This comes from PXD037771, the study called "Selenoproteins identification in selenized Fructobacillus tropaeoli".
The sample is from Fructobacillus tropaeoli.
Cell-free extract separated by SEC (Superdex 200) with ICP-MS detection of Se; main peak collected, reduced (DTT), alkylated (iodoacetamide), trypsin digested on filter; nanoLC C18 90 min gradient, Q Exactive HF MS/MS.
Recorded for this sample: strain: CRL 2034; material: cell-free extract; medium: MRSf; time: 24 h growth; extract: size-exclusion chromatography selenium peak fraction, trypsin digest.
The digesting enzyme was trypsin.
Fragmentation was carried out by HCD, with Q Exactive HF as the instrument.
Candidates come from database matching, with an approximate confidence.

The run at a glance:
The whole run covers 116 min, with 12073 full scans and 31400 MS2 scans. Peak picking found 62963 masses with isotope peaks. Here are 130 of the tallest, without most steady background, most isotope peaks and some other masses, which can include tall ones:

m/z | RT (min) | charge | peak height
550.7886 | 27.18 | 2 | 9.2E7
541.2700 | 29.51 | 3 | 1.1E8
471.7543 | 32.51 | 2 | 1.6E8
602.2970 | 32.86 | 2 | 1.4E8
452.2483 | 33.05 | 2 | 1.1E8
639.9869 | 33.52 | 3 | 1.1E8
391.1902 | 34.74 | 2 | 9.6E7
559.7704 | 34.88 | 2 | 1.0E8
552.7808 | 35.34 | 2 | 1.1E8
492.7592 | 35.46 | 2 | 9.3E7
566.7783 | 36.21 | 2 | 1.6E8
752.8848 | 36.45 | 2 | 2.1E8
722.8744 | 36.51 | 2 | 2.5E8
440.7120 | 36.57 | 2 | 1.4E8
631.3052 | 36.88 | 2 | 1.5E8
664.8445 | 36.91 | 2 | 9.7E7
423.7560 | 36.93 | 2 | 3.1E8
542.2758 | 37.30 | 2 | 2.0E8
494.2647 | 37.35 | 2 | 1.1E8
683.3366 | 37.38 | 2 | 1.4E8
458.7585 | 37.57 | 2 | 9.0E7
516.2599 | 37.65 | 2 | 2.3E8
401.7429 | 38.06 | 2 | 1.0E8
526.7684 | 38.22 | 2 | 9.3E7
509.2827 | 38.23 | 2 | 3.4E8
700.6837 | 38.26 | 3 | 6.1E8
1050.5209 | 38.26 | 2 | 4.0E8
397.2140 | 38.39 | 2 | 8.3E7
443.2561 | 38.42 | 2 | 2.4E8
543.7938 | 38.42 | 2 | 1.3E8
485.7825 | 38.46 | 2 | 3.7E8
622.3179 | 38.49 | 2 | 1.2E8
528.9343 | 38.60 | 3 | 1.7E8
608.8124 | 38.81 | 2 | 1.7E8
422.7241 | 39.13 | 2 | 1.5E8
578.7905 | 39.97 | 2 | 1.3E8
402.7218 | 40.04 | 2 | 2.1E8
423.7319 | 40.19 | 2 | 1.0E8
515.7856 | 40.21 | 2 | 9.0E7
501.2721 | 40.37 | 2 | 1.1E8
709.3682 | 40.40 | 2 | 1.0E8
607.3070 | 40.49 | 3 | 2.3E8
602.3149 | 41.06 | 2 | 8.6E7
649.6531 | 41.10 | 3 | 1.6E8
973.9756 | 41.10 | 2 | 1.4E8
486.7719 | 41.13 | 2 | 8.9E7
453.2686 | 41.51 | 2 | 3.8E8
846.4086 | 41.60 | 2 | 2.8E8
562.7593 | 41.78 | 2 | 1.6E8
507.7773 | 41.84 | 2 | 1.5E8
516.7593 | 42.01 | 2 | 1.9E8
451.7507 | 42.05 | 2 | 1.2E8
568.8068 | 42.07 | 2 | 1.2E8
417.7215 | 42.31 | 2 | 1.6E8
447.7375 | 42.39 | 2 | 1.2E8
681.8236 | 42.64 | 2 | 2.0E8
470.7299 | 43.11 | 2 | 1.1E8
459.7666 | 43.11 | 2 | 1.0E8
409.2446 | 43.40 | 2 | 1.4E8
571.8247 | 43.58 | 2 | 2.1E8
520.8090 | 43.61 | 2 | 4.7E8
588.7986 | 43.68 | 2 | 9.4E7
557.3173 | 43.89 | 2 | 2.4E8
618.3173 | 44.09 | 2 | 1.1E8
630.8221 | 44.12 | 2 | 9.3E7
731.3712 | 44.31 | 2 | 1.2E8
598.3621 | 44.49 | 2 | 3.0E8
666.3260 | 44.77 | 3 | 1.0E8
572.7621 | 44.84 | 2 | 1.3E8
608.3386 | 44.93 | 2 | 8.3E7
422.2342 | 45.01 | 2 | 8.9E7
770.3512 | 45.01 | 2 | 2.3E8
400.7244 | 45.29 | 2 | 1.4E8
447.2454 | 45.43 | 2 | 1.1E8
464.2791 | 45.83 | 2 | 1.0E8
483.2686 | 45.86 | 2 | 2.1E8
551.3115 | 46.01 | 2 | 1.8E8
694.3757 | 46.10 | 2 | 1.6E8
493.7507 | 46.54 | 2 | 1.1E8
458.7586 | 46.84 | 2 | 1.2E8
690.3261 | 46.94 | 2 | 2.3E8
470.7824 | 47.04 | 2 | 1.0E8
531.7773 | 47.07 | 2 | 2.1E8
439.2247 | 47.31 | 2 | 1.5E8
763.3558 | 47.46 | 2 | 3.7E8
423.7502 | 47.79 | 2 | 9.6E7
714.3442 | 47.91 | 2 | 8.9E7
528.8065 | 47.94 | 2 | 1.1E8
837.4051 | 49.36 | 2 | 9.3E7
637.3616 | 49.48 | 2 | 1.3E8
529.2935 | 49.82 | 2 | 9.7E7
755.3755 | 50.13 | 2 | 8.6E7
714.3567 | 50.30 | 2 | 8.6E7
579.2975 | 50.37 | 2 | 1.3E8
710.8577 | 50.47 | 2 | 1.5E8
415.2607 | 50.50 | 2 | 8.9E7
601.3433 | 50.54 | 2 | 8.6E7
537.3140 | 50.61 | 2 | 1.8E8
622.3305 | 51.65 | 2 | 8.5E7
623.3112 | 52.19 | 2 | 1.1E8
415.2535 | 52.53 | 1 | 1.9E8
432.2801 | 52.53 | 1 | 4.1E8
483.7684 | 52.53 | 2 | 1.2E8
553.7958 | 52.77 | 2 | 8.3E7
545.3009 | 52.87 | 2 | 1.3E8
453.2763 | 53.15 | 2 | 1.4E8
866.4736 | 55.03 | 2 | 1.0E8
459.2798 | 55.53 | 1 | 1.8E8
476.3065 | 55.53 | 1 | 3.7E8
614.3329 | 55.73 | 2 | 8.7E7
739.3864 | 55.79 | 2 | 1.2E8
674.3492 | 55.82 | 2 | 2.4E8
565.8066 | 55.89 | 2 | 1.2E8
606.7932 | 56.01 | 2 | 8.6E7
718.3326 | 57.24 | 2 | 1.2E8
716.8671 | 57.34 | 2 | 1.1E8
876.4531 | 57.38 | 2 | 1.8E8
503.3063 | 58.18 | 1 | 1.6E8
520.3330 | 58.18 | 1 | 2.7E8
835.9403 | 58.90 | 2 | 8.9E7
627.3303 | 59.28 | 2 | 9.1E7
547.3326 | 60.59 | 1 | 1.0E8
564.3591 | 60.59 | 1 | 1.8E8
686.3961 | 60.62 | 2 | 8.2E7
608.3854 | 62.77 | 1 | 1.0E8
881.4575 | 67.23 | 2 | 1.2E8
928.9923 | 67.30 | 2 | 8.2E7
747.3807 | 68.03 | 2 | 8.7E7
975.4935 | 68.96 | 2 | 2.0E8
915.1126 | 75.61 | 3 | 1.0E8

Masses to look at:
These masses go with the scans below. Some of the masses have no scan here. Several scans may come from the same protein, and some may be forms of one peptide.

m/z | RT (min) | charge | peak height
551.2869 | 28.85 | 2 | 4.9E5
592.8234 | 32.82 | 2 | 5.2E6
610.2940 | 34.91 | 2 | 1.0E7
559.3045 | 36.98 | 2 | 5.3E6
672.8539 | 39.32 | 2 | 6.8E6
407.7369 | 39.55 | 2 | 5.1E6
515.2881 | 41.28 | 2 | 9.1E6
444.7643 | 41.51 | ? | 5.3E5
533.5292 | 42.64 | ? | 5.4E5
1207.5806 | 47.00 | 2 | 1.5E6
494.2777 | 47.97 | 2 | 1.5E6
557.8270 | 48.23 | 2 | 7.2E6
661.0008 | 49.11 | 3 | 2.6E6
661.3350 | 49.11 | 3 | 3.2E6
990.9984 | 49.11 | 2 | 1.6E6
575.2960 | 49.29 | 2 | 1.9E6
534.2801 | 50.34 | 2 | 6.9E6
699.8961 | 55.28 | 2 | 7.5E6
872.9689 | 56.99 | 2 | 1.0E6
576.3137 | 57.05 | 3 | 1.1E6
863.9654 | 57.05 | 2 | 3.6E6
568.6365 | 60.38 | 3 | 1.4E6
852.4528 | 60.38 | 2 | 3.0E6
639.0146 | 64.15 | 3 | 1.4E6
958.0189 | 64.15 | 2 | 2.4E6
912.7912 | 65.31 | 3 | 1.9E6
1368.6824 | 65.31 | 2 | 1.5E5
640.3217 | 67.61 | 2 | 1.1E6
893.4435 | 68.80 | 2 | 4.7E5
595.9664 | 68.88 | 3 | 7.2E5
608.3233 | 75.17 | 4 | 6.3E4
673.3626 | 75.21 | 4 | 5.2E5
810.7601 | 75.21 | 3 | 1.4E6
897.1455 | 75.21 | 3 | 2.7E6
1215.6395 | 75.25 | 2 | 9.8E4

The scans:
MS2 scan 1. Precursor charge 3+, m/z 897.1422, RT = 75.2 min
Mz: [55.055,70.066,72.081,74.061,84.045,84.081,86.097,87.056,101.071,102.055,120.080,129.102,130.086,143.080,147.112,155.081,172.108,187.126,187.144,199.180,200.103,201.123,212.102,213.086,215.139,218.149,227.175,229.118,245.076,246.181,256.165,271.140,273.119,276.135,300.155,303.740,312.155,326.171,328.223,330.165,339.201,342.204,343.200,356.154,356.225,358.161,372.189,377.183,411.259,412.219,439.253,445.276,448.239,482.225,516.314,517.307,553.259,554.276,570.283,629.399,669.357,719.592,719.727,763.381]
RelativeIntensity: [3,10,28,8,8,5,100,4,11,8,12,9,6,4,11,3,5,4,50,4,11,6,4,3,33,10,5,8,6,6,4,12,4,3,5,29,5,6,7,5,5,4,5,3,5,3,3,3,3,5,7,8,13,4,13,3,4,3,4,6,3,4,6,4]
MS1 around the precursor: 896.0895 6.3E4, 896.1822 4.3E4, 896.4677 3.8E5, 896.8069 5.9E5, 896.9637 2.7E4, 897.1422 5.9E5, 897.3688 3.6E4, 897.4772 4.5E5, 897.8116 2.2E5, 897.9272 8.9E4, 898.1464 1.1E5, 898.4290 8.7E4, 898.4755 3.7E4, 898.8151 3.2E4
Leading candidate: QAALDAVTAAVTGN[Deamidated]TFQTADLIAAQVK
Assignment confidence: 0.50
Other possibilities: QAALDAVTAAVTGNTFQTADLIAAQVK picked at isotope +1 (0.25); QAALDAVTAAVTGNTFQ[Deamidated]TADLIAAQVK (0.10)
Either deamidation, or the instrument picked a heavier isotope.
Labelled peaks (best match): imm(V) at 72.081, y1++ at 74.061, imm(Q-NH3) at 84.045, imm(K-NH3) at 84.081, imm(L/I) at 86.097, a1 at 101.071, imm(F) at 120.080, y1-H2O at 129.102, y1-NH3 at 130.086, int AA at 143.080, y1 at 147.112, a2 at 172.108, int LI-CO at 199.180, b2 at 200.103, int VT at 201.123, int LI at 227.175, int LD at 229.118, y2 at 246.181, int AAL at 256.165, b3 at 271.140, int FQ at 276.135, int ALD at 300.155, int DLI at 342.204, int AVTA at 343.200, int TFQ at 377.183, y4 at 445.276, b5-NH3 at 482.225, y5 at 516.314, b6-NH3 at 553.259, b6 at 570.283, y6 at 629.399, b7 at 669.357

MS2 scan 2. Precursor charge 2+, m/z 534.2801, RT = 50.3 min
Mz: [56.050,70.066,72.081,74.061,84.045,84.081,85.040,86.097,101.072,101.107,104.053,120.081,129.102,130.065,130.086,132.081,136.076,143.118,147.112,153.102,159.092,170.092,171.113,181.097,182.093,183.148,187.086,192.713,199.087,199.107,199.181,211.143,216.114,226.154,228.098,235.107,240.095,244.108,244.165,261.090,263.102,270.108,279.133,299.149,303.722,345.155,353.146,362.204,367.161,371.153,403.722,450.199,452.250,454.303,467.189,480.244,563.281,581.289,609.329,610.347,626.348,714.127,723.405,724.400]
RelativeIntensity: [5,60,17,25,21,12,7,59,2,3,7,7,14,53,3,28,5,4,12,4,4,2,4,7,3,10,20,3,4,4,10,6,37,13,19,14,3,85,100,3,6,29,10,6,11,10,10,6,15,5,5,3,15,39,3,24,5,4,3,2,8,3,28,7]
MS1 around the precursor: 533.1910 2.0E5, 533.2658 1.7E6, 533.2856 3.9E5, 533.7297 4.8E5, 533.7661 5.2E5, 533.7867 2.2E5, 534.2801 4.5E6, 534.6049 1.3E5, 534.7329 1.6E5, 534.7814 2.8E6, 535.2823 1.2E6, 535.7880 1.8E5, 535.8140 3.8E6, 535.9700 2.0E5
Leading candidate: GWTPGDPIPK
Assignment confidence: 0.99
Labelled peaks: imm(P) at 70.066, imm(T) at 74.061, imm(K-NH3) at 84.081, imm(L/I) at 86.097, imm(K) at 101.107, y1-H2O at 129.102, y1-NH3 at 130.086, y1 at 147.112, imm(W) at 159.092, int TP-CO at 171.113, int TP-H2O at 181.097, int PI-CO at 183.148, int TP at 199.107, int PI at 211.143, a2 at 216.114, y2-H2O at 226.154, b2 at 244.108, y2 at 244.165, int PGD at 270.108, b3 at 345.155, y7++ at 362.204, int PGDP at 367.161, int TPGD at 371.153, y8-H2O++ at 403.722, y4 at 454.303, int PGDPI at 480.244, y6-NH3 at 609.329, y6 at 626.348, y7 at 723.405

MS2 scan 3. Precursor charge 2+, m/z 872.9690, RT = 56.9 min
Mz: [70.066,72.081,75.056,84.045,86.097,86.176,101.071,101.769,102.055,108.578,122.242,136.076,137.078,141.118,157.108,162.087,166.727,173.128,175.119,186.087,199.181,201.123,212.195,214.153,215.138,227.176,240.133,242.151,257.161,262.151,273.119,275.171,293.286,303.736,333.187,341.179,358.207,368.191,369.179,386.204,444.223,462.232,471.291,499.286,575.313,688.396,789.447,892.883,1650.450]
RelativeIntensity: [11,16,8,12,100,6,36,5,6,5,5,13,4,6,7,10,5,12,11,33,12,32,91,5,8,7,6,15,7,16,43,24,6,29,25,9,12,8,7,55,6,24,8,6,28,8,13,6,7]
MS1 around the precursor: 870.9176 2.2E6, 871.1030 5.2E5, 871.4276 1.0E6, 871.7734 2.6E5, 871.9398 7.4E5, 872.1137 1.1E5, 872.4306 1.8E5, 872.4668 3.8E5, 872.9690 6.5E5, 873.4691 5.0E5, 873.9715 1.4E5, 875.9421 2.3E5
Leading candidate: ISGQIQNDVTILEASR picked at isotope +1
Assignment confidence: 0.99
Labelled peaks: imm(V) at 72.081, imm(E-H2O) at 84.045, imm(L/I) at 86.097, imm(Q) at 101.071, imm(E) at 102.055, y1-H2O at 157.108, a2 at 173.128, y1 at 175.119, int GQ at 186.087, int IL-CO at 199.181, b2 at 201.123, int QI-CO at 214.153, int TI at 215.138, int IL at 227.176, b3-H2O at 240.133, int QI at 242.151, y2 at 262.151, int SGQ at 273.119, y3 at 333.187, a4 at 358.207, b4-H2O at 368.191, b4-NH3 at 369.179, b4 at 386.204, y4-H2O at 444.223, y4 at 462.232, a5 at 471.291, b5 at 499.286, y5 at 575.313, y6 at 688.396, y7 at 789.447

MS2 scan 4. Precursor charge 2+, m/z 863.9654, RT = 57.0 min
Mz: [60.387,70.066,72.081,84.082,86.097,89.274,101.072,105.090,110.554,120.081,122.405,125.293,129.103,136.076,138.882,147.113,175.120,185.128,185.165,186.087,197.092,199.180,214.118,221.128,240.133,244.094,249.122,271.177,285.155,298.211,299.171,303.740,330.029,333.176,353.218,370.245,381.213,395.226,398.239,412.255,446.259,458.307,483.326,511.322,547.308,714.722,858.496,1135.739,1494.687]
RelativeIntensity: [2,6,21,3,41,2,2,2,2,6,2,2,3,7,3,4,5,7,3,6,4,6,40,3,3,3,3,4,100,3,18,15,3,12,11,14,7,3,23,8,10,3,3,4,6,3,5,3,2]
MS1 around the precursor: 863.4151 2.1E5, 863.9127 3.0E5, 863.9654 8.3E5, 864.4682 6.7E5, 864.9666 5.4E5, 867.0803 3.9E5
Leading candidate: VNALIDQDPTLTIGEK
Assignment confidence: 0.99
Labelled peaks: imm(P) at 70.066, imm(V) at 72.081, imm(K-NH3) at 84.082, imm(L/I) at 86.097, imm(Q) at 101.072, y1-H2O at 129.103, y1 at 147.113, int AL at 185.128, int NA at 186.087, b2-NH3 at 197.092, b2 at 214.118, int DQ at 244.094, b3 at 285.155, int ALI at 298.211, int NAL at 299.171, y3 at 333.176, a4 at 370.245, b4-NH3 at 381.213, b4 at 398.239, int NALI at 412.255, y4 at 446.259, a5 at 483.326, b5 at 511.322, y5 at 547.308, y8 at 858.496

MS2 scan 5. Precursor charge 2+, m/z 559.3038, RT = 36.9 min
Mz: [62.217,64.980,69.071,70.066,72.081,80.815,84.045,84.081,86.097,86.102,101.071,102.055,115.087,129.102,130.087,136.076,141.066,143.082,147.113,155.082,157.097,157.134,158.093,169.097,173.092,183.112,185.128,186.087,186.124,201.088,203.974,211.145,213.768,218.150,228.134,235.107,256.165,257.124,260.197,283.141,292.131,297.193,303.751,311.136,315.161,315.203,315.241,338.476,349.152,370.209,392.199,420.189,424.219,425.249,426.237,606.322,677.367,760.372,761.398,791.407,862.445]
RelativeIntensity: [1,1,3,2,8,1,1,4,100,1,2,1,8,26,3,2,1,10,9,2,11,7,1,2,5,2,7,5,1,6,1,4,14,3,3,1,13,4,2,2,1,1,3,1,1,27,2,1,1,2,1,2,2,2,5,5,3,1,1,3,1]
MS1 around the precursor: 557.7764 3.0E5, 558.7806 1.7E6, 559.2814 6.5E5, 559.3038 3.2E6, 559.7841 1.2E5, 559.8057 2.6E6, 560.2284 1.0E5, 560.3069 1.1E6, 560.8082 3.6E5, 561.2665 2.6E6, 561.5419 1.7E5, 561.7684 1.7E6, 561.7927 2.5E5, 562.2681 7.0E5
Leading candidate: AAIANAYQPAK
Assignment confidence: 0.99
Labelled peaks: imm(P) at 70.066, imm(Q-NH3) at 84.045, imm(K-NH3) at 84.081, imm(L/I) at 86.097, imm(Q) at 101.071, a2 at 115.087, y1-H2O at 129.102, y1-NH3 at 130.087, imm(Y) at 136.076, b2 at 143.082, y1 at 147.113, int AI-CO at 157.134, int AN-CO at 158.093, int PA at 169.097, int AI at 185.128, int AN at 186.087, y2 at 218.150, int AY at 235.107, b3 at 256.165, int ANA at 257.124, int YQ at 292.131, y3-H2O at 297.193, y3 at 315.203, int NAY at 349.152, int AIAN at 370.209, int ANAY at 420.189, b5-NH3 at 424.219, y4-H2O at 425.249, y4-NH3 at 426.237, y5 at 606.322, y6 at 677.367, y7 at 791.407, y8 at 862.445

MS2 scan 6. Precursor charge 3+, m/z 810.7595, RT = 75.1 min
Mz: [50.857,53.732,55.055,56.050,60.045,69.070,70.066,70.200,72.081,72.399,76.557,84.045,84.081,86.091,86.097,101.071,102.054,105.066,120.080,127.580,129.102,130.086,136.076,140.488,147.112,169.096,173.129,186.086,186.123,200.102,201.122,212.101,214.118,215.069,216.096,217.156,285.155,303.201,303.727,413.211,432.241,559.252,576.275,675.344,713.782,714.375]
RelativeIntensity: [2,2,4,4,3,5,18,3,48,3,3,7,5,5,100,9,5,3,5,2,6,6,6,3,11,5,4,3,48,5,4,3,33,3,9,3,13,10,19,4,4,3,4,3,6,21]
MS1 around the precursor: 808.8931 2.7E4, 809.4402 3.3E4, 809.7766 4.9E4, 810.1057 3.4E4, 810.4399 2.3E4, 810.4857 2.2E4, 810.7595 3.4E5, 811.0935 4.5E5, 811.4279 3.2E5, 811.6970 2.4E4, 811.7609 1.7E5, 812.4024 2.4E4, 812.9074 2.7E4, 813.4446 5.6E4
Leading candidate: NVAQYVANVITSISQQPNAEGVK
Assignment confidence: 0.90
Labelled peaks: imm(S) at 60.045, imm(P) at 70.066, imm(V) at 72.081, imm(E-H2O) at 84.045, imm(K-NH3) at 84.081, imm(L/I) at 86.097, imm(Q) at 101.071, imm(E) at 102.054, y1-H2O at 129.102, y1-NH3 at 130.086, imm(Y) at 136.076, y1 at 147.112, int SI-CO at 173.129, int AN at 186.086, a2 at 186.123, int AQ at 200.102, int SI at 201.122, int PN at 212.101, b2 at 214.118, int SQ at 216.096, b3 at 285.155, y3 at 303.201, b4 at 413.211, y4 at 432.241, b5-NH3 at 559.252, b5 at 576.275, b6 at 675.344, y7 at 714.375

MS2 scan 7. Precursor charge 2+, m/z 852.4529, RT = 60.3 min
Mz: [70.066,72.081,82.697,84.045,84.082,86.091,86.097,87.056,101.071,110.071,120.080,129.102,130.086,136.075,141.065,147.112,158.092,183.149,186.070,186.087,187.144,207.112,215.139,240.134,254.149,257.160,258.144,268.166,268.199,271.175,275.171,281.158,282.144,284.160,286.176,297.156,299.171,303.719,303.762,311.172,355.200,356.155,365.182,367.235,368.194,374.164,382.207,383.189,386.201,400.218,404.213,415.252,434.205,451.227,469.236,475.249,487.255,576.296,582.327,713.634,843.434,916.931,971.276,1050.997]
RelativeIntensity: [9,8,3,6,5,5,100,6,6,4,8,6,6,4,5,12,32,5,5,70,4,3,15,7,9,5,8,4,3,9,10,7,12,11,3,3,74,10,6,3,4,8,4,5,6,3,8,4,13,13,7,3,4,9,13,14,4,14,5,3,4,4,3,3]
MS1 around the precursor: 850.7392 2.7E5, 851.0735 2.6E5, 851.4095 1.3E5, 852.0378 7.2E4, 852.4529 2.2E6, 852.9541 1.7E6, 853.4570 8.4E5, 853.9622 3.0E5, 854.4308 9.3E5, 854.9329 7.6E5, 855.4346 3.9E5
Leading candidate: NAITSLGGFGPITAEQK
Assignment confidence: 0.99
Labelled peaks: imm(P) at 70.066, imm(E-H2O) at 84.045, imm(K-NH3) at 84.082, imm(L/I) at 86.097, a1 at 87.056, imm(Q) at 101.071, imm(F) at 120.080, y1-H2O at 129.102, y1-NH3 at 130.086, y1 at 147.112, a2 at 158.092, b2 at 186.087, int IT-CO at 187.144, int IT at 215.139, y2-H2O at 257.160, y2-NH3 at 258.144, int GPI at 268.166, a3 at 271.175, y2 at 275.171, b3-H2O at 281.158, b3-NH3 at 282.144, int AIT at 286.176, b3 at 299.171, b4-H2O at 382.207, b4-NH3 at 383.189, y3-H2O at 386.201, b4 at 400.218, y3 at 404.213, int ITSL at 415.252, b5-H2O at 469.236, y4 at 475.249, b5 at 487.255, y5 at 576.296, b6-H2O at 582.327

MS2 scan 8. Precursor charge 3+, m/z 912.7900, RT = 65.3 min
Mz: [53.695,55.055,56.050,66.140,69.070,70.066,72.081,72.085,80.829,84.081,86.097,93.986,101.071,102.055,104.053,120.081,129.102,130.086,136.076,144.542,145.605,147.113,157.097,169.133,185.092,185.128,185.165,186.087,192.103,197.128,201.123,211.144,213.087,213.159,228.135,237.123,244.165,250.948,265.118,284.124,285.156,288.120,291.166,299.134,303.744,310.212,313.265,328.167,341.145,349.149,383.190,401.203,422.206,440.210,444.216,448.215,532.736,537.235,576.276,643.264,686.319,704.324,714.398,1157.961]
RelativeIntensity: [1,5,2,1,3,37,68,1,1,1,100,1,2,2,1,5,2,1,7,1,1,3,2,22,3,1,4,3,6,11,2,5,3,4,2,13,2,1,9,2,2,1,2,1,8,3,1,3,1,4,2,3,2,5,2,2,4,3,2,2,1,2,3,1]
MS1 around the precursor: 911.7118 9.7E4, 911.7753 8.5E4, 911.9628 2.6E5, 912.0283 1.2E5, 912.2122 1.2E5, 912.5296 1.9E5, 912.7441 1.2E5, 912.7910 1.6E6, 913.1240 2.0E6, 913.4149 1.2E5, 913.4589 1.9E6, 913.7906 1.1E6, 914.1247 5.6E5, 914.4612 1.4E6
Leading candidate: YTPDAGVYGQVIVLPVPSNTQDMGSK
Assignment confidence: 0.90
Labelled peaks: imm(P) at 70.066, imm(V) at 72.081, imm(K-NH3) at 84.081, imm(L/I) at 86.097, imm(Q) at 101.071, imm(M) at 104.053, y1-H2O at 129.102, y1-NH3 at 130.086, imm(Y) at 136.076, y1 at 147.113, int GV at 157.097, int PV-CO at 169.133, int PS at 185.092, int VI-CO at 185.165, int GQ at 186.087, int PV at 197.128, int LP at 211.144, int PD at 213.087, int VI at 213.159, int QV at 228.135, a2 at 237.123, b2 at 265.118, int PDA at 284.124, int GQV at 285.156, y3 at 291.166, int PSN at 299.134, int VLP at 310.212, int PDAG at 341.145, int YGQ at 349.149, y4 at 422.206, int PDAGV at 440.210, y10++ at 532.736, y5 at 537.235, int PSNTQD at 643.264, b7-H2O at 686.319, b7 at 704.324

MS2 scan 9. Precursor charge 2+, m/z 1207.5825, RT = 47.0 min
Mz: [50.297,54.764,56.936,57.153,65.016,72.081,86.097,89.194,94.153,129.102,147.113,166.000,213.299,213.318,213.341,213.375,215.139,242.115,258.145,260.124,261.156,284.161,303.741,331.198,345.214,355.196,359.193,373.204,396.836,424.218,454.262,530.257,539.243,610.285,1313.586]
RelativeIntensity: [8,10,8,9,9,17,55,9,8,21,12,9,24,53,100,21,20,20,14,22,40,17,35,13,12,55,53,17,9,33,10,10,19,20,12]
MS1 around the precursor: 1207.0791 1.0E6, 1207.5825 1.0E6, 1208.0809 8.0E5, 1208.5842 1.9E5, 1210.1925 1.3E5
Leading candidate: ITSAVSNAEQNISTAQSTADYNK picked at isotope +1
Assignment confidence: 0.90
Labelled peaks: imm(V) at 72.081, imm(L/I) at 86.097, y1-H2O at 129.102, y1 at 147.113, b2 at 215.139, int TSA-H2O at 242.115, int SAV at 258.145, int TSA at 260.124, y2 at 261.156, b3-H2O at 284.161, a4 at 345.214, b4-H2O at 355.196, int TSAV at 359.193, b4 at 373.204, y3 at 424.218, b5-H2O at 454.262, y4 at 539.243, y5 at 610.285

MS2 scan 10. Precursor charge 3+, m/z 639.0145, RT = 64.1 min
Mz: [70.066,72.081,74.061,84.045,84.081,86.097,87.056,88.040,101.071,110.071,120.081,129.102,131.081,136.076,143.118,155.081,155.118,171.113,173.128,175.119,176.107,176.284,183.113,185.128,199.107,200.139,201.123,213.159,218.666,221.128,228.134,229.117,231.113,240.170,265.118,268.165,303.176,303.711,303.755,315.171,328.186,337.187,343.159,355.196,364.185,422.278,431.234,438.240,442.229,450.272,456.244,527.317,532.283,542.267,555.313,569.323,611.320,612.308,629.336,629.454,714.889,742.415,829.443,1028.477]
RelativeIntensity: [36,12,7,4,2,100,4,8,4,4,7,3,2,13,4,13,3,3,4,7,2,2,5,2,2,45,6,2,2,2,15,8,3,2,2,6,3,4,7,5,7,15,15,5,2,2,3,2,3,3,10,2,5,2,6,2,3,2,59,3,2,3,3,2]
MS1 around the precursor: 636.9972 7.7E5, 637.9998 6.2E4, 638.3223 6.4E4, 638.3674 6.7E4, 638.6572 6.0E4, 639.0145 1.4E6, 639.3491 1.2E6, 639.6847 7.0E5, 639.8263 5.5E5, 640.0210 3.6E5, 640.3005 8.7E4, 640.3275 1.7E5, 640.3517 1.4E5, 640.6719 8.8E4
Leading candidate: NIDLVYTPGLSLPTQQR
Assignment confidence: 0.99
Labelled peaks: imm(P) at 70.066, imm(V) at 72.081, imm(T) at 74.061, imm(Q-NH3) at 84.045, imm(L/I) at 86.097, a1 at 87.056, imm(D) at 88.040, imm(Q) at 101.071, imm(Y) at 136.076, int GL-CO at 143.118, int PG at 155.081, int GL at 171.113, int LS-CO at 173.128, y1 at 175.119, int LS-H2O at 183.113, int TP at 199.107, a2 at 200.139, int LS at 201.123, int LV at 213.159, b2 at 228.134, int ID at 229.117, int YT at 265.118, int PGL at 268.165, y2 at 303.176, y5++ at 315.171, int DLV at 328.186, b3 at 343.159, int PGLS at 355.196, int VYT at 364.185, y3 at 431.234, b4 at 456.244, a5 at 527.317, y4 at 532.283, b5 at 555.313, y5-H2O at 611.320, y5-NH3 at 612.308, y5 at 629.336, y6 at 742.415, y7 at 829.443

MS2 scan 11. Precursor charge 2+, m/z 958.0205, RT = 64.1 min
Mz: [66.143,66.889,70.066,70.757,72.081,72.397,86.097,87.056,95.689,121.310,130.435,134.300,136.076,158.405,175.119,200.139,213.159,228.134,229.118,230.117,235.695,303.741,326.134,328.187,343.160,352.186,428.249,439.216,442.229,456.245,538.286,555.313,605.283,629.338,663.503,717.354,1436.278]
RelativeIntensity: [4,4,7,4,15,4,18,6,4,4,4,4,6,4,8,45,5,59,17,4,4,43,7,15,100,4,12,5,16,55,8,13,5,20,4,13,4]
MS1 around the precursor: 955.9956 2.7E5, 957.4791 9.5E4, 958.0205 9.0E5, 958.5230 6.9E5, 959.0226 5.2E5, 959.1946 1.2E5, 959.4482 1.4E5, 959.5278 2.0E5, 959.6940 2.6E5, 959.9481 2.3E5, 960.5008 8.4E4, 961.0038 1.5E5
The same neutral mass as scan 10, at another charge and at about the same time. Recurring here: that scan's b2, b3, b4, b5, y1 and y5.
Leading candidate: NIDLVYTPGLSLPTQQR
Assignment confidence: 0.90
Labelled peaks: imm(P) at 70.066, imm(V) at 72.081, imm(L/I) at 86.097, a1 at 87.056, imm(Y) at 136.076, y1 at 175.119, a2 at 200.139, int LV at 213.159, b2 at 228.134, int ID at 229.118, b3-NH3 at 326.134, int DLV at 328.187, b3 at 343.160, a4 at 428.249, b4-NH3 at 439.216, b4 at 456.245, b5-NH3 at 538.286, b5 at 555.313, y5 at 629.338

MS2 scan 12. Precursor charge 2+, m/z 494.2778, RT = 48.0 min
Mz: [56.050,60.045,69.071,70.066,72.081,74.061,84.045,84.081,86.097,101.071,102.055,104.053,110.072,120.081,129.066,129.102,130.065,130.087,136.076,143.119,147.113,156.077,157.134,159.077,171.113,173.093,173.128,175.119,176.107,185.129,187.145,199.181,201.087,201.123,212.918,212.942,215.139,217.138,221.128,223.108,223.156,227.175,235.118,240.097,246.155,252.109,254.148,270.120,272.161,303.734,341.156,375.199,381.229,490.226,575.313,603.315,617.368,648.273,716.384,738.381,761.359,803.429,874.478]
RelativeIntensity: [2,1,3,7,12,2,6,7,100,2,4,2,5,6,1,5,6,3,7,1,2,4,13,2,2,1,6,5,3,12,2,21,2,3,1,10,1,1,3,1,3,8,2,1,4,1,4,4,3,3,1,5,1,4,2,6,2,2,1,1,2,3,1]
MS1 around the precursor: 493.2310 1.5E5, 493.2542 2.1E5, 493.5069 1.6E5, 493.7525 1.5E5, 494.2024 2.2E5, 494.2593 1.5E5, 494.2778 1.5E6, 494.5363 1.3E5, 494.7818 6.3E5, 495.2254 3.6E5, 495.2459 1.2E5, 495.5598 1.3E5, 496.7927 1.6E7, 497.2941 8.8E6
Leading candidate: IASAQEQIK
Assignment confidence: 0.50
Labelled peaks: imm(S) at 60.045, imm(E-H2O) at 84.045, imm(K-NH3) at 84.081, imm(L/I) at 86.097, imm(Q) at 101.071, imm(E) at 102.055, y1-H2O at 129.102, y1-NH3 at 130.087, y1 at 147.113, a2 at 157.134, int AS at 159.077, b2 at 185.129, b3-H2O at 254.148, b3 at 272.161, y7 at 803.429

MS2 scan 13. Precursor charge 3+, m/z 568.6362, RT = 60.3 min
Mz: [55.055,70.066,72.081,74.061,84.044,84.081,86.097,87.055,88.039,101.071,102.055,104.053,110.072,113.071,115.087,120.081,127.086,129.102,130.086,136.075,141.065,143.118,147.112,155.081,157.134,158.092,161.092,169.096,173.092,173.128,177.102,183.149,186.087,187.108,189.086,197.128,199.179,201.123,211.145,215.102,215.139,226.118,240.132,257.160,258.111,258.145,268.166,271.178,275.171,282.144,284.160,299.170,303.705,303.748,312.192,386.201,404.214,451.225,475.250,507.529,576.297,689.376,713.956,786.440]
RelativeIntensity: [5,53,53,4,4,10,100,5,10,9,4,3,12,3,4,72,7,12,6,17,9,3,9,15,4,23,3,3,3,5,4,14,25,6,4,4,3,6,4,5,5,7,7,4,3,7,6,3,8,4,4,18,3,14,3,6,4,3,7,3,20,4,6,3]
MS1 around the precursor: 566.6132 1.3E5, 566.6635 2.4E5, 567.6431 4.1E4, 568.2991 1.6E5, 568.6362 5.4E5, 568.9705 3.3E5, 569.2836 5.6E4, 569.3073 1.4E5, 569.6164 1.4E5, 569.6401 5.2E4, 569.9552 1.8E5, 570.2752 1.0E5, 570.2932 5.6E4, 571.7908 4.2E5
The same neutral mass as scan 7, at another charge and at about the same time. Recurring here: scan 7's b2, b3, y1, y2, y3, y4 and y5.
Leading candidate: NAITSLGGFGPITAEQK
Assignment confidence: 0.99
Labelled peaks: imm(P) at 70.066, y1++ at 74.061, imm(E-H2O) at 84.044, imm(K-NH3) at 84.081, imm(L/I) at 86.097, a1 at 87.055, imm(Q) at 101.071, imm(E) at 102.055, imm(F) at 120.081, int GP-CO at 127.086, y1-H2O at 129.102, y1-NH3 at 130.086, y1 at 147.112, int GP at 155.081, a2 at 158.092, int TS-CO at 161.092, int TA at 173.092, int SL-CO at 173.128, int PI-CO at 183.149, b2 at 186.087, int TS at 189.086, int IT-H2O at 197.128, int SL at 201.123, int PI at 211.145, int IT at 215.139, y2-H2O at 257.160, y2-NH3 at 258.145, int GPI at 268.166, a3 at 271.178, y2 at 275.171, b3-NH3 at 282.144, b3 at 299.170, int PIT at 312.192, y3-H2O at 386.201, y3 at 404.214, y4 at 475.250, y5 at 576.297, y6 at 689.376, y7 at 786.440

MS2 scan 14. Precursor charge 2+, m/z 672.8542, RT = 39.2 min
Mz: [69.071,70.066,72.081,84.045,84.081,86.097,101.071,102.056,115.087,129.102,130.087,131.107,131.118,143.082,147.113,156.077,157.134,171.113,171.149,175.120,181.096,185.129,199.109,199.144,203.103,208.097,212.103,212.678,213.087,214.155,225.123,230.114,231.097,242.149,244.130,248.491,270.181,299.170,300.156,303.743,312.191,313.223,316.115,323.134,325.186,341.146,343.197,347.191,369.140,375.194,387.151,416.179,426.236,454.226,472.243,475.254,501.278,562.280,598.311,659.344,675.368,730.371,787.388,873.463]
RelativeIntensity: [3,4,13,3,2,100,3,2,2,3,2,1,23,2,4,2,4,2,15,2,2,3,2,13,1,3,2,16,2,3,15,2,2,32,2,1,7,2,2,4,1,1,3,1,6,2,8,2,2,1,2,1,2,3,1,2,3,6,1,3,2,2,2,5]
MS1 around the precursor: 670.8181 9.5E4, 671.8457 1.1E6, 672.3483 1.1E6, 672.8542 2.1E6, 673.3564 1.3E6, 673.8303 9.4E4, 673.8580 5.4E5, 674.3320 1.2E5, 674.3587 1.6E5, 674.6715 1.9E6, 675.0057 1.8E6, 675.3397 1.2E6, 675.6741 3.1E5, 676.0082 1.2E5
Leading candidate: IQTEPTLSQAEK
Assignment confidence: 0.99
Labelled peaks: imm(P) at 70.066, imm(E-H2O) at 84.045, imm(K-NH3) at 84.081, imm(L/I) at 86.097, imm(Q) at 101.071, imm(E) at 102.056, y1-H2O at 129.102, y1-NH3 at 130.087, y1 at 147.113, int PT-CO at 171.113, int PT-H2O at 181.096, int PT at 199.109, int TE-CO at 203.103, int QT-H2O at 212.103, int TE-H2O at 213.087, a2 at 214.155, b2-NH3 at 225.123, int QT at 230.114, int TE at 231.097, b2 at 242.149, int PTL at 312.191, b3-H2O at 325.186, b3 at 343.197, y3 at 347.191, int SQAE at 416.179, b4-H2O at 454.226, b4 at 472.243, y4 at 475.254, y5 at 562.280, y6 at 675.368, y8 at 873.463

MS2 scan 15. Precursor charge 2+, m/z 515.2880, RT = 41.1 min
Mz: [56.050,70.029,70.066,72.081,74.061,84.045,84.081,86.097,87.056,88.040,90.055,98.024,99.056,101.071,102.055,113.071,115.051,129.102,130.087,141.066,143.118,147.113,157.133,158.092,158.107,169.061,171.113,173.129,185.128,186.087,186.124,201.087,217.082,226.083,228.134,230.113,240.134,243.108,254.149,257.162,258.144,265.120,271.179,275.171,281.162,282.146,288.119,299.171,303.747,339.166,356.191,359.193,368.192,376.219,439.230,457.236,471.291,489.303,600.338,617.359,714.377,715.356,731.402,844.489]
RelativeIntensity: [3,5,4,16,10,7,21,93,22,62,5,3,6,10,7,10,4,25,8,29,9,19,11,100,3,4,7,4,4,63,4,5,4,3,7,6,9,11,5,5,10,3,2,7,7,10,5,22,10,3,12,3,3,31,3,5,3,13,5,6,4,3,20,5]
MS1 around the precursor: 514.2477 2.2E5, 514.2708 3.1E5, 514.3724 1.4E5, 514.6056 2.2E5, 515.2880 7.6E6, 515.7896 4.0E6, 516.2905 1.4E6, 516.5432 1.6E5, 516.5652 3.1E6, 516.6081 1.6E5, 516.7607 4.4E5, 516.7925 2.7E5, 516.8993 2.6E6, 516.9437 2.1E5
Leading candidate: NALNQLTQK
Assignment confidence: 0.99
Labelled peaks: imm(T) at 74.061, imm(Q-NH3) at 84.045, imm(K-NH3) at 84.081, imm(L/I) at 86.097, a1 at 87.056, imm(Q) at 101.071, y1-H2O at 129.102, y1-NH3 at 130.087, y1 at 147.113, int AL-CO at 157.133, a2 at 158.092, b2-NH3 at 169.061, int AL at 185.128, b2 at 186.087, int LN at 228.134, int TQ at 230.113, int NQ at 243.108, y2-H2O at 257.162, y2-NH3 at 258.144, a3 at 271.179, y2 at 275.171, b3-H2O at 281.162, b3-NH3 at 282.146, b3 at 299.171, int LNQ at 356.191, y3-NH3 at 359.193, y3 at 376.219, y4-H2O at 471.291, y4 at 489.303, y5-NH3 at 600.338, y5 at 617.359, y6-NH3 at 714.377, y6 at 731.402, y7 at 844.489

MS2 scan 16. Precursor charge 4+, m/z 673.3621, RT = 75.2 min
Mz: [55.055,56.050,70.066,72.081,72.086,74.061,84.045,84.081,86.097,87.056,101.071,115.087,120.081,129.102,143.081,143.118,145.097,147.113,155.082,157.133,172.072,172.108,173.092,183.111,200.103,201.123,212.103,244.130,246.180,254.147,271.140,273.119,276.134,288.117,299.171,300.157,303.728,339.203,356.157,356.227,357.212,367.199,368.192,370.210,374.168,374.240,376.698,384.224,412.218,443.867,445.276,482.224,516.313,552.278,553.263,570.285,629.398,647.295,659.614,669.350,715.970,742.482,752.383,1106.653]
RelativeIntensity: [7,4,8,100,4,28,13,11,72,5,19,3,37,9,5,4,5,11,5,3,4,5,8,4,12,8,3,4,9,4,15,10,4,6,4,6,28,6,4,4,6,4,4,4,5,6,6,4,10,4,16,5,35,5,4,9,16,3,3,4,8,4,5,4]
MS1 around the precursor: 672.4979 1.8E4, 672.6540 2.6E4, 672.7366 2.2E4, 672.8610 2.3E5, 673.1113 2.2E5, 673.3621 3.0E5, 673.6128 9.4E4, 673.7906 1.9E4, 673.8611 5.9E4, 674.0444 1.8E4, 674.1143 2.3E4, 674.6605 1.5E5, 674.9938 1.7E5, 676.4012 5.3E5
Leading candidate: QAALDAVTAAVTGNTFQTADLIAAQVK picked at isotope +2
Assignment confidence: 0.90
Labelled peaks: imm(V) at 72.081, y1++ at 74.061, imm(Q-NH3) at 84.045, imm(K-NH3) at 84.081, imm(L/I) at 86.097, imm(N) at 87.056, a1 at 101.071, int AA-CO at 115.087, imm(F) at 120.081, y1-H2O at 129.102, int AA at 143.081, int TA-CO at 145.097, y1 at 147.113, int TA-H2O at 155.082, int GN at 172.072, a2 at 172.108, int TA at 173.092, int VT-H2O at 183.111, b2 at 200.103, int VT at 201.123, int TAA at 244.130, y2 at 246.180, b3 at 271.140, int TGN at 273.119, int FQ at 276.134, int TAD at 288.117, int AQV at 299.171, int ALD at 300.157, y3-H2O at 356.227, y3-NH3 at 357.212, b4-NH3 at 367.199, int AAQV at 370.210, int TGNT at 374.168, y3 at 374.240, b4 at 384.224, y4 at 445.276, b5-NH3 at 482.224, y5 at 516.313, b6-H2O at 552.278, b6-NH3 at 553.263, b6 at 570.285, y6 at 629.398, b7 at 669.350, y7 at 742.482

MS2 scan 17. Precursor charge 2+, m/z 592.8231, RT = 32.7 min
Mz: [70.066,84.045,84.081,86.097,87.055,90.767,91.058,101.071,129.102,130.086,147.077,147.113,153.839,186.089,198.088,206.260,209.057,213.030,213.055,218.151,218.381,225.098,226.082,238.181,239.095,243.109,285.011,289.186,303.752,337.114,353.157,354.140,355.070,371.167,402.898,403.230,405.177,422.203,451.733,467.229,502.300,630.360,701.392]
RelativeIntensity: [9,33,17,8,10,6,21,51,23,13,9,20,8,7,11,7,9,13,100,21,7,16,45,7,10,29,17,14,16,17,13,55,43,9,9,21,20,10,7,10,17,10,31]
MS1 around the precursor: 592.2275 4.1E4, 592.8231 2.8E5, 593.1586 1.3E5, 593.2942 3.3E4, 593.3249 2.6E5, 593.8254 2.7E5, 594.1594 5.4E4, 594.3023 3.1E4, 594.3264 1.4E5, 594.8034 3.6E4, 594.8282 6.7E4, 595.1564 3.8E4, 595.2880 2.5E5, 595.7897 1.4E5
Leading candidate: QNQIAQVNAAK
Assignment confidence: 0.99
Labelled peaks: imm(Q-NH3) at 84.045, imm(K-NH3) at 84.081, imm(L/I) at 86.097, imm(N) at 87.055, a1 at 101.071, y1-H2O at 129.102, y1-NH3 at 130.086, y1 at 147.113, int NA at 186.089, y2 at 218.151, b2-H2O at 225.098, b2-NH3 at 226.082, b2 at 243.109, y3 at 289.186, b3-H2O at 353.157, b3-NH3 at 354.140, b3 at 371.167, y4 at 403.230, b4-NH3 at 467.229, y5 at 502.300, y6 at 630.360, y7 at 701.392

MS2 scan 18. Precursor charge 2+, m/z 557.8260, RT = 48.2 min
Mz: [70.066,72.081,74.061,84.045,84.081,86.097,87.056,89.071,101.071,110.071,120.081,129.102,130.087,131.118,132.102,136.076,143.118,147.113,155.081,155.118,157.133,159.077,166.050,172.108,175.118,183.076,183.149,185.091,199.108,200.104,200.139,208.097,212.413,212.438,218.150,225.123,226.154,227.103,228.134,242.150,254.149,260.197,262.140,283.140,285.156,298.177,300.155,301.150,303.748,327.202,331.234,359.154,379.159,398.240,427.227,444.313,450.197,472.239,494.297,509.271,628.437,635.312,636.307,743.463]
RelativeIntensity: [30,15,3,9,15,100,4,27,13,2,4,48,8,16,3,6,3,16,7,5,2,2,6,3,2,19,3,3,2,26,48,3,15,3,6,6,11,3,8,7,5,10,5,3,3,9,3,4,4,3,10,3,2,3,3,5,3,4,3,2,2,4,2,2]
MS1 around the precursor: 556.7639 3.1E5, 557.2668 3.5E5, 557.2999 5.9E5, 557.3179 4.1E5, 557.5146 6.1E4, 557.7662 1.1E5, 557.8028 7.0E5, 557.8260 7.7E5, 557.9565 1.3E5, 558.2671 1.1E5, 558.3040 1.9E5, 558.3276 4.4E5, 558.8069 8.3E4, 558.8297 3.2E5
Leading candidate: AQTADAIILAK
Assignment confidence: 0.99
Labelled peaks: imm(T) at 74.061, imm(Q-NH3) at 84.045, imm(K-NH3) at 84.081, imm(L/I) at 86.097, imm(Q) at 101.071, y1-H2O at 129.102, y1-NH3 at 130.087, y1 at 147.113, a2 at 172.108, b2-NH3 at 183.076, b2 at 200.104, y2-H2O at 200.139, y2 at 218.150, b3-H2O at 283.140, int DAI at 300.155, b3 at 301.150, y3 at 331.234, int TADA at 359.154, y4 at 444.313, y6 at 628.437, y7 at 743.463

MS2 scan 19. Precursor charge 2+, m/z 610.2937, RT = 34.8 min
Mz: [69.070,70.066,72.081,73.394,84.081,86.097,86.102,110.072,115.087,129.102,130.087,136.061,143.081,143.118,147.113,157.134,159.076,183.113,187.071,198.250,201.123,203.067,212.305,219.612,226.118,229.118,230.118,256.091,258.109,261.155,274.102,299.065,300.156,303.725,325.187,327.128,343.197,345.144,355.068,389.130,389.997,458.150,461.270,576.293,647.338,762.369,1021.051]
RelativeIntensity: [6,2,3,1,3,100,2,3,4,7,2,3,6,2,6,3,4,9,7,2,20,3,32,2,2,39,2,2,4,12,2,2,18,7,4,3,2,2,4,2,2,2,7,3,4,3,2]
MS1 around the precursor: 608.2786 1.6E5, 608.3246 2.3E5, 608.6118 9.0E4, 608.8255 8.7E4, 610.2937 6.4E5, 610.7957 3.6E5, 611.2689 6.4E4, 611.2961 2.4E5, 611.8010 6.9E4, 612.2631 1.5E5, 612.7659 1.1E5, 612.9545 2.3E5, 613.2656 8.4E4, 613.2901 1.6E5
Leading candidate: IDAASDADSINK
Assignment confidence: 0.99
Labelled peaks: imm(K-NH3) at 84.081, imm(L/I) at 86.097, int AA-CO at 115.087, y1-H2O at 129.102, y1-NH3 at 130.087, int AA at 143.081, y1 at 147.113, int AS at 159.076, int DA at 187.071, a2 at 201.123, int SD at 203.067, b2 at 229.118, int ASD-H2O at 256.091, int DAA at 258.109, y2 at 261.155, int ASD at 274.102, b3 at 300.156, int SDAD at 389.130, y4 at 461.270, y5 at 576.293, y6 at 647.338, y7 at 762.369

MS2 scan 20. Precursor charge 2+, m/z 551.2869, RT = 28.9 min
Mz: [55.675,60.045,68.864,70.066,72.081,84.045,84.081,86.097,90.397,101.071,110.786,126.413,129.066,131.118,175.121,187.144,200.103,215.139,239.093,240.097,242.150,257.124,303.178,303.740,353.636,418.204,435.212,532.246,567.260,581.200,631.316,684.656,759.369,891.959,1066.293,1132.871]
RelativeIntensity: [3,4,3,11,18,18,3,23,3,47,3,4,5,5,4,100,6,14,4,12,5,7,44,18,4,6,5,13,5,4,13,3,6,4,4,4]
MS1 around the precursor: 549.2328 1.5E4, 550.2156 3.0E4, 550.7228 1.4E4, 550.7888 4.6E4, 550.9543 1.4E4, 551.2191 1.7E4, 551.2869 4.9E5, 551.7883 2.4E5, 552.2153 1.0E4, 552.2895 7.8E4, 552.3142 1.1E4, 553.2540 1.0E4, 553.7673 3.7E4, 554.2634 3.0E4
Leading candidate: TLQQVNDQR
Assignment confidence: 0.99
Labelled peaks: imm(V) at 72.081, imm(Q-NH3) at 84.045, imm(L/I) at 86.097, imm(Q) at 101.071, y1 at 175.121, a2 at 187.144, b2 at 215.139, int LQ at 242.150, int QQ at 257.124, y2 at 303.178, y3 at 418.204, y7-H2O++ at 435.212, y4 at 532.246, y5 at 631.316, y6 at 759.369

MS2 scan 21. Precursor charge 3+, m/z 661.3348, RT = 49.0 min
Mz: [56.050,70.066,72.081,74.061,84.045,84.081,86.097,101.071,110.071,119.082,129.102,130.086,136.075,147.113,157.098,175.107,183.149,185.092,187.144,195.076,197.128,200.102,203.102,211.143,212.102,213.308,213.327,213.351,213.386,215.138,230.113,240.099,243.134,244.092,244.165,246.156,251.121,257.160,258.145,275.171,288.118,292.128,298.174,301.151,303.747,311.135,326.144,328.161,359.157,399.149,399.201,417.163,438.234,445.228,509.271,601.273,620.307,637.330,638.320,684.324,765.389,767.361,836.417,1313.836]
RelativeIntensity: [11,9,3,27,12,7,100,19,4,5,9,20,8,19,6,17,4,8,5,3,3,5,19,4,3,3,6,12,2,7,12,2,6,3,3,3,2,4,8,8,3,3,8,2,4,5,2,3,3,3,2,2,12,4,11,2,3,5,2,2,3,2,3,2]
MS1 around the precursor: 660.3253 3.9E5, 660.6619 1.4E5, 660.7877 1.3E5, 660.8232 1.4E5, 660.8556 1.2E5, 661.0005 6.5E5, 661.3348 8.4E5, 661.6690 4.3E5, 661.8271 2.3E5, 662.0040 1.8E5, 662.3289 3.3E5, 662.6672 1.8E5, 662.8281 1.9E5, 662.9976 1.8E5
Leading candidate: TTIETDAALTQAQQAYQK picked at isotope +1
Assignment confidence: 0.99
Labelled peaks: y1++ at 74.061, imm(E-H2O) at 84.045, imm(K-NH3) at 84.081, imm(L/I) at 86.097, imm(Q) at 101.071, y1-H2O at 129.102, y1-NH3 at 130.086, imm(Y) at 136.075, y1 at 147.113, a2 at 175.107, b2-H2O at 185.092, int TI-CO at 187.144, int TI-H2O at 197.128, int QA at 200.102, b2 at 203.102, int TQ-H2O at 212.102, int TI at 215.138, int TQ at 230.113, int IE at 243.134, y2-H2O at 257.160, y2-NH3 at 258.145, y2 at 275.171, int TDA at 288.118, int YQ at 292.128, b3-H2O at 298.174, int TQA at 301.151, int QAQ at 328.161, int TDAA at 359.157, int AQQA at 399.201, int ETDA at 417.163, y3 at 438.234, b4 at 445.228, y4 at 509.271, y5-NH3 at 620.307, y5 at 637.330, y6 at 765.389, y7 at 836.417

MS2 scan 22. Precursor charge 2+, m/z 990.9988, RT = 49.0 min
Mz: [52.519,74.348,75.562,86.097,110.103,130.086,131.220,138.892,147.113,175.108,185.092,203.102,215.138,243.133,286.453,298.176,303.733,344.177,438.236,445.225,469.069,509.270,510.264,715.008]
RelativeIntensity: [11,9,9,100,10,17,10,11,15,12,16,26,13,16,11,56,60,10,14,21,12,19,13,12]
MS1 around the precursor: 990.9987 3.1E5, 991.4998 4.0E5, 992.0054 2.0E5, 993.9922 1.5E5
Leading candidate: TTIETDAALTQAQQAYQK
Assignment confidence: 0.90
Labelled peaks: imm(L/I) at 86.097, y1-NH3 at 130.086, y1 at 147.113, a2 at 175.108, b2-H2O at 185.092, b2 at 203.102, int TI at 215.138, int IE at 243.133, b3-H2O at 298.176, y3 at 438.236, b4 at 445.225, y4 at 509.270

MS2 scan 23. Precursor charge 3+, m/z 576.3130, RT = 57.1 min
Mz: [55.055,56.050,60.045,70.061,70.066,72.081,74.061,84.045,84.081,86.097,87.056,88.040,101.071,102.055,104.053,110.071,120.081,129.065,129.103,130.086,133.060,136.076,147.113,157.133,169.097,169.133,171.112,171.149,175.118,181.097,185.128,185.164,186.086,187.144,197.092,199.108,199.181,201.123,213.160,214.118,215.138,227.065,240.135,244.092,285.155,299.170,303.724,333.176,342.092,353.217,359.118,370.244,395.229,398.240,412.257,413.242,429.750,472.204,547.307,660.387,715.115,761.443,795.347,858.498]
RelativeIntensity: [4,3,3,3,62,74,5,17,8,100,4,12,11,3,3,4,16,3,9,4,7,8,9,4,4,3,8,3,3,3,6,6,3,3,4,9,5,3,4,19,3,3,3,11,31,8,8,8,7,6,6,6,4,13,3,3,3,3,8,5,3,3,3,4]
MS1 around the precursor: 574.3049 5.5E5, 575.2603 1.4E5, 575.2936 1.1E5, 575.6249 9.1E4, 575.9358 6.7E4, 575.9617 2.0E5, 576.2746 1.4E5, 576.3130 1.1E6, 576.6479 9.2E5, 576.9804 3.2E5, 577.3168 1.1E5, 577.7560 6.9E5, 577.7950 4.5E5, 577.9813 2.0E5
Same neutral mass as scan 4, at another charge and at about the same time. The peaks in common include that scan's b2, b3, b4, y1, y3, y5 and y8.
Leading candidate: VNALIDQDPTLTIGEK
Assignment confidence: 0.99
Labelled peaks: imm(P) at 70.066, imm(V) at 72.081, y1++ at 74.061, imm(E-H2O) at 84.045, imm(K-NH3) at 84.081, imm(L/I) at 86.097, imm(N) at 87.056, imm(D) at 88.040, imm(Q) at 101.071, imm(E) at 102.055, y1-H2O at 129.103, y1-NH3 at 130.086, y1 at 147.113, int AL-CO at 157.133, int IG at 171.112, int PT-H2O at 181.097, int AL at 185.128, int NA at 186.086, int TL-CO at 187.144, b2-NH3 at 197.092, int PT at 199.108, b2 at 214.118, int TL at 215.138, int DQ at 244.092, b3 at 285.155, int NAL at 299.170, y3 at 333.176, int DQD at 359.118, a4 at 370.244, b4 at 398.240, int NALI at 412.257, int ALID at 413.242, y8++ at 429.750, int IDQD at 472.204, y5 at 547.307, y6 at 660.387, y7 at 761.443, y8 at 858.498

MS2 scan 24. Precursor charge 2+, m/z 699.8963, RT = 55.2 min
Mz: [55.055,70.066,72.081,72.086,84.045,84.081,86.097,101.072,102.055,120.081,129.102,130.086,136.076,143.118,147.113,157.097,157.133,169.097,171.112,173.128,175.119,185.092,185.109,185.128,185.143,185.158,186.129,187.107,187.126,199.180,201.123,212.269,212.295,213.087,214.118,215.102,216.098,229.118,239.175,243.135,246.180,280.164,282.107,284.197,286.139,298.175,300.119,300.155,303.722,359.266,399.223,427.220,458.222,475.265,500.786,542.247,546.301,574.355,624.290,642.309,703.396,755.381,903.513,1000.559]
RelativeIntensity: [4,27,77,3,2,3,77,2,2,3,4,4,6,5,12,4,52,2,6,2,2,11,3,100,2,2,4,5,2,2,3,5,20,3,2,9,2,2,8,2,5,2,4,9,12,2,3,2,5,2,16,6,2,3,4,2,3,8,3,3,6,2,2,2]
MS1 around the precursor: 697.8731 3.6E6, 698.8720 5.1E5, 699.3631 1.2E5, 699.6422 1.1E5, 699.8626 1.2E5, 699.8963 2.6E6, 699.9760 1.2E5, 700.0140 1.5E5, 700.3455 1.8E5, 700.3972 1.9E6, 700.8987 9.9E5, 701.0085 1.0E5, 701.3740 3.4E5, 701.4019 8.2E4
Leading candidate: LAVDPSIESQIVK
Assignment confidence: 0.99
Labelled peaks: imm(P) at 70.066, imm(V) at 72.081, imm(E-H2O) at 84.045, imm(K-NH3) at 84.081, imm(L/I) at 86.097, imm(Q) at 101.072, imm(E) at 102.055, y1-H2O at 129.102, y1-NH3 at 130.086, int AV-CO at 143.118, y1 at 147.113, int PS-CO at 157.097, a2 at 157.133, int AV at 171.112, int SI-CO at 173.128, int PS at 185.092, b2 at 185.128, int VD-CO at 187.107, int SI at 201.123, int DP at 213.087, int VD at 215.102, int SQ at 216.098, int IE at 243.135, y2 at 246.180, int PSI-H2O at 280.164, int DPS-H2O at 282.107, b3 at 284.197, int AVD at 286.139, int PSI at 298.175, int DPS at 300.119, y3 at 359.266, b4 at 399.223, int PSIE at 427.220, int IESQ at 458.222, y9++ at 500.786, y5 at 574.355, int PSIESQ at 642.309, y6 at 703.396, y8 at 903.513, y9 at 1000.559

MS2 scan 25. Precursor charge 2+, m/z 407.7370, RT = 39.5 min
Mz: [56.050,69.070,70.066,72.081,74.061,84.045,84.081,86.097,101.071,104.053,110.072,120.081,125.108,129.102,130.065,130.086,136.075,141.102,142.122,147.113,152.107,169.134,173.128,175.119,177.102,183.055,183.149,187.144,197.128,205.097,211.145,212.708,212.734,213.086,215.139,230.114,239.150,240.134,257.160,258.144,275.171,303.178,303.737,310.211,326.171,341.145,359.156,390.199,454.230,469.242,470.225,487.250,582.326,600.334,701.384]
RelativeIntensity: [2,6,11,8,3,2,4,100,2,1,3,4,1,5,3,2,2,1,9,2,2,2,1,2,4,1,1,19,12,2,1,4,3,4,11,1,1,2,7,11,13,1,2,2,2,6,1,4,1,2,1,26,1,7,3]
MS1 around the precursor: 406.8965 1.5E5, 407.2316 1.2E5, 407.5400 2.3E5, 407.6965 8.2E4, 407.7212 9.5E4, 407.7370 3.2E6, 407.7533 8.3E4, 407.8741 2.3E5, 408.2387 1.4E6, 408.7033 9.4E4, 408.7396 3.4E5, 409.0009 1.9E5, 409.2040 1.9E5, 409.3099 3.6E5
Leading candidate: ITLPDQK
Assignment confidence: 0.99
Labelled peaks: imm(P) at 70.066, imm(T) at 74.061, imm(Q-NH3) at 84.045, imm(K-NH3) at 84.081, imm(L/I) at 86.097, imm(Q) at 101.071, y1-H2O at 129.102, y1-NH3 at 130.086, y1 at 147.113, int LP-CO at 183.149, a2 at 187.144, b2-H2O at 197.128, int LP at 211.145, int PD at 213.086, b2 at 215.139, y2-H2O at 257.160, y2-NH3 at 258.144, y2 at 275.171, b3-H2O at 310.211, int LPD at 326.171, int PDQ at 341.145, y3 at 390.199, int LPDQ at 454.230, y4-H2O at 469.242, y4-NH3 at 470.225, y4 at 487.250, y5-H2O at 582.326, y5 at 600.334, y6 at 701.384

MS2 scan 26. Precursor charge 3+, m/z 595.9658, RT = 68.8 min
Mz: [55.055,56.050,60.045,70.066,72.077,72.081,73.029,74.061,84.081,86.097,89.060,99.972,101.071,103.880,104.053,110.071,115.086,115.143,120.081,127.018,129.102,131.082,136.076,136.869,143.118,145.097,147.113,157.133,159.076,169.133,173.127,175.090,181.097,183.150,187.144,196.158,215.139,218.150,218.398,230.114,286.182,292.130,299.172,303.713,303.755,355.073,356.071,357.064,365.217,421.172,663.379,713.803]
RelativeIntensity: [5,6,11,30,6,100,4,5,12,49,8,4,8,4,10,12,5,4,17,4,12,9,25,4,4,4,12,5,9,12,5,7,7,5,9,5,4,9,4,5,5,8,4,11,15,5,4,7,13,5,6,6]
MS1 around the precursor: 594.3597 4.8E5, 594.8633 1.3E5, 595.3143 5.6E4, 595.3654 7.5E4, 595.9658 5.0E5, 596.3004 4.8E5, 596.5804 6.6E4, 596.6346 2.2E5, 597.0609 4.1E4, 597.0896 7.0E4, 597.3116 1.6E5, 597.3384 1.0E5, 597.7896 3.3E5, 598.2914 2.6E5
Leading candidate: YQETAAVSAAMNALFAK
Assignment confidence: 0.90
Labelled peaks: imm(S) at 60.045, imm(V) at 72.081, y1++ at 74.061, imm(K-NH3) at 84.081, imm(L/I) at 86.097, imm(Q) at 101.071, imm(M) at 104.053, imm(F) at 120.081, y1-H2O at 129.102, int SA-CO at 131.082, imm(Y) at 136.076, y1 at 147.113, int SA at 159.076, y2 at 218.150, int SAA at 230.114, b2 at 292.130, int NAL at 299.172, y3 at 365.217, b3 at 421.172, y6 at 663.379

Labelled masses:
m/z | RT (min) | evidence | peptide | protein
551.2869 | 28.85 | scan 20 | TLQQVNDQR | DUF1542 domain-containing protein (A0A3F3GW66)
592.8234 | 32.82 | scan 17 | QNQIAQVNAAK | DUF1542 domain-containing protein (A0A3F3GW66)
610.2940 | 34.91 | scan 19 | IDAASDADSINK | DUF1542 domain-containing protein (A0A3F3GW66)
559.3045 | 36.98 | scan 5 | AAIANAYQPAK | DUF1542 domain-containing protein (A0A3F3GW66)
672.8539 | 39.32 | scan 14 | IQTEPTLSQAEK | DUF1542 domain-containing protein (A0A3F3GW66)
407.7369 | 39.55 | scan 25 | ITLPDQK | DUF1542 domain-containing protein (A0A3F3GW66)
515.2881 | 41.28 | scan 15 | NALNQLTQK | DUF1542 domain-containing protein (A0A3F3GW66)
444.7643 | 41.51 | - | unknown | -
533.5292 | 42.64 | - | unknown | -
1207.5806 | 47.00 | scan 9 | ITSAVSNAEQNISTAQSTADYNK picked at isotope +1 | DUF1542 domain-containing protein (A0A3F3GW66)
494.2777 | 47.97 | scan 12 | IASAQEQIK (only a guess) | DUF1542 domain-containing protein (A0A3F3GW66), if the peptide is right
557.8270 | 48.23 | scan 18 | AQTADAIILAK | DUF1542 domain-containing protein (A0A3F3GW66)
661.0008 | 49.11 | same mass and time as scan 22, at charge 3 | TTIETDAALTQAQQAYQK | DUF1542 domain-containing protein (A0A3F3GW66)
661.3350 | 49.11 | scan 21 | TTIETDAALTQAQQAYQK picked at isotope +1 | DUF1542 domain-containing protein (A0A3F3GW66)
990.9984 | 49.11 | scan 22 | TTIETDAALTQAQQAYQK | DUF1542 domain-containing protein (A0A3F3GW66)
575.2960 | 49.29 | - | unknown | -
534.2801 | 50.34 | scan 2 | GWTPGDPIPK | DUF1542 domain-containing protein (A0A3F3GW66)
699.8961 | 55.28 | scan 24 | LAVDPSIESQIVK | DUF1542 domain-containing protein (A0A3F3GW66)
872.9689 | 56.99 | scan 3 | ISGQIQNDVTILEASR picked at isotope +1 | DUF1542 domain-containing protein (A0A3F3GW66)
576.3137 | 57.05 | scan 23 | VNALIDQDPTLTIGEK | DUF1542 domain-containing protein (A0A3F3GW66)
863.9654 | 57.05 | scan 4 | VNALIDQDPTLTIGEK | DUF1542 domain-containing protein (A0A3F3GW66)
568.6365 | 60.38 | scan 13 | NAITSLGGFGPITAEQK | DUF1542 domain-containing protein (A0A3F3GW66)
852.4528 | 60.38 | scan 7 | NAITSLGGFGPITAEQK | DUF1542 domain-containing protein (A0A3F3GW66)
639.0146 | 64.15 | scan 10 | NIDLVYTPGLSLPTQQR | DUF1542 domain-containing protein (A0A3F3GW66)
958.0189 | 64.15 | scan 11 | NIDLVYTPGLSLPTQQR | DUF1542 domain-containing protein (A0A3F3GW66)
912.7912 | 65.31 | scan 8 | YTPDAGVYGQVIVLPVPSNTQDMGSK | DUF1542 domain-containing protein (A0A3F3GW66)
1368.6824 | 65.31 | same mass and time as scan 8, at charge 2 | YTPDAGVYGQVIVLPVPSNTQDMGSK | DUF1542 domain-containing protein (A0A3F3GW66)
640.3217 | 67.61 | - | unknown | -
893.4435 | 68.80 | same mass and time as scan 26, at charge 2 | YQETAAVSAAMNALFAK | DUF1542 domain-containing protein (A0A3F3GW66)
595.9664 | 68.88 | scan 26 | YQETAAVSAAMNALFAK | DUF1542 domain-containing protein (A0A3F3GW66)
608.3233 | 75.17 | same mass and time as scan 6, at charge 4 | NVAQYVANVITSISQQPNAEGVK | DUF1542 domain-containing protein (A0A3F3GW66)
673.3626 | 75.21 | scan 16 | QAALDAVTAAVTGNTFQTADLIAAQVK picked at isotope +2 | DUF1542 domain-containing protein (A0A3F3GW66)
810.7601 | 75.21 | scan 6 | NVAQYVANVITSISQQPNAEGVK | DUF1542 domain-containing protein (A0A3F3GW66)
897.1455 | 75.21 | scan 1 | QAALDAVTAAVTGN[Deamidated]TFQTADLIAAQVK (uncertain) | DUF1542 domain-containing protein (A0A3F3GW66)
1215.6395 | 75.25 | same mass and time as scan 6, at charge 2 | NVAQYVANVITSISQQPNAEGVK | DUF1542 domain-containing protein (A0A3F3GW66)

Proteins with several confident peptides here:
- Scans 1, 2, 3, 4, 5, 6, 7, 8, 9, 10, 11, 13, 14, 15, 16, 17, 18, 19, 20, 21, 22, 23, 24, 25 and 26: 20 peptides of DUF1542 domain-containing protein (FTRO_0010680, A0A3F3GW66). These scans cover residues 3-28, 56-64, 70-86, 88-103, 110-132, 187-238, 270-307, 376-386, 393-410, 505-520, 526-548, 557-582, 588-605 and 671-682 of its 1015 residues. Scan 12 may belong here too.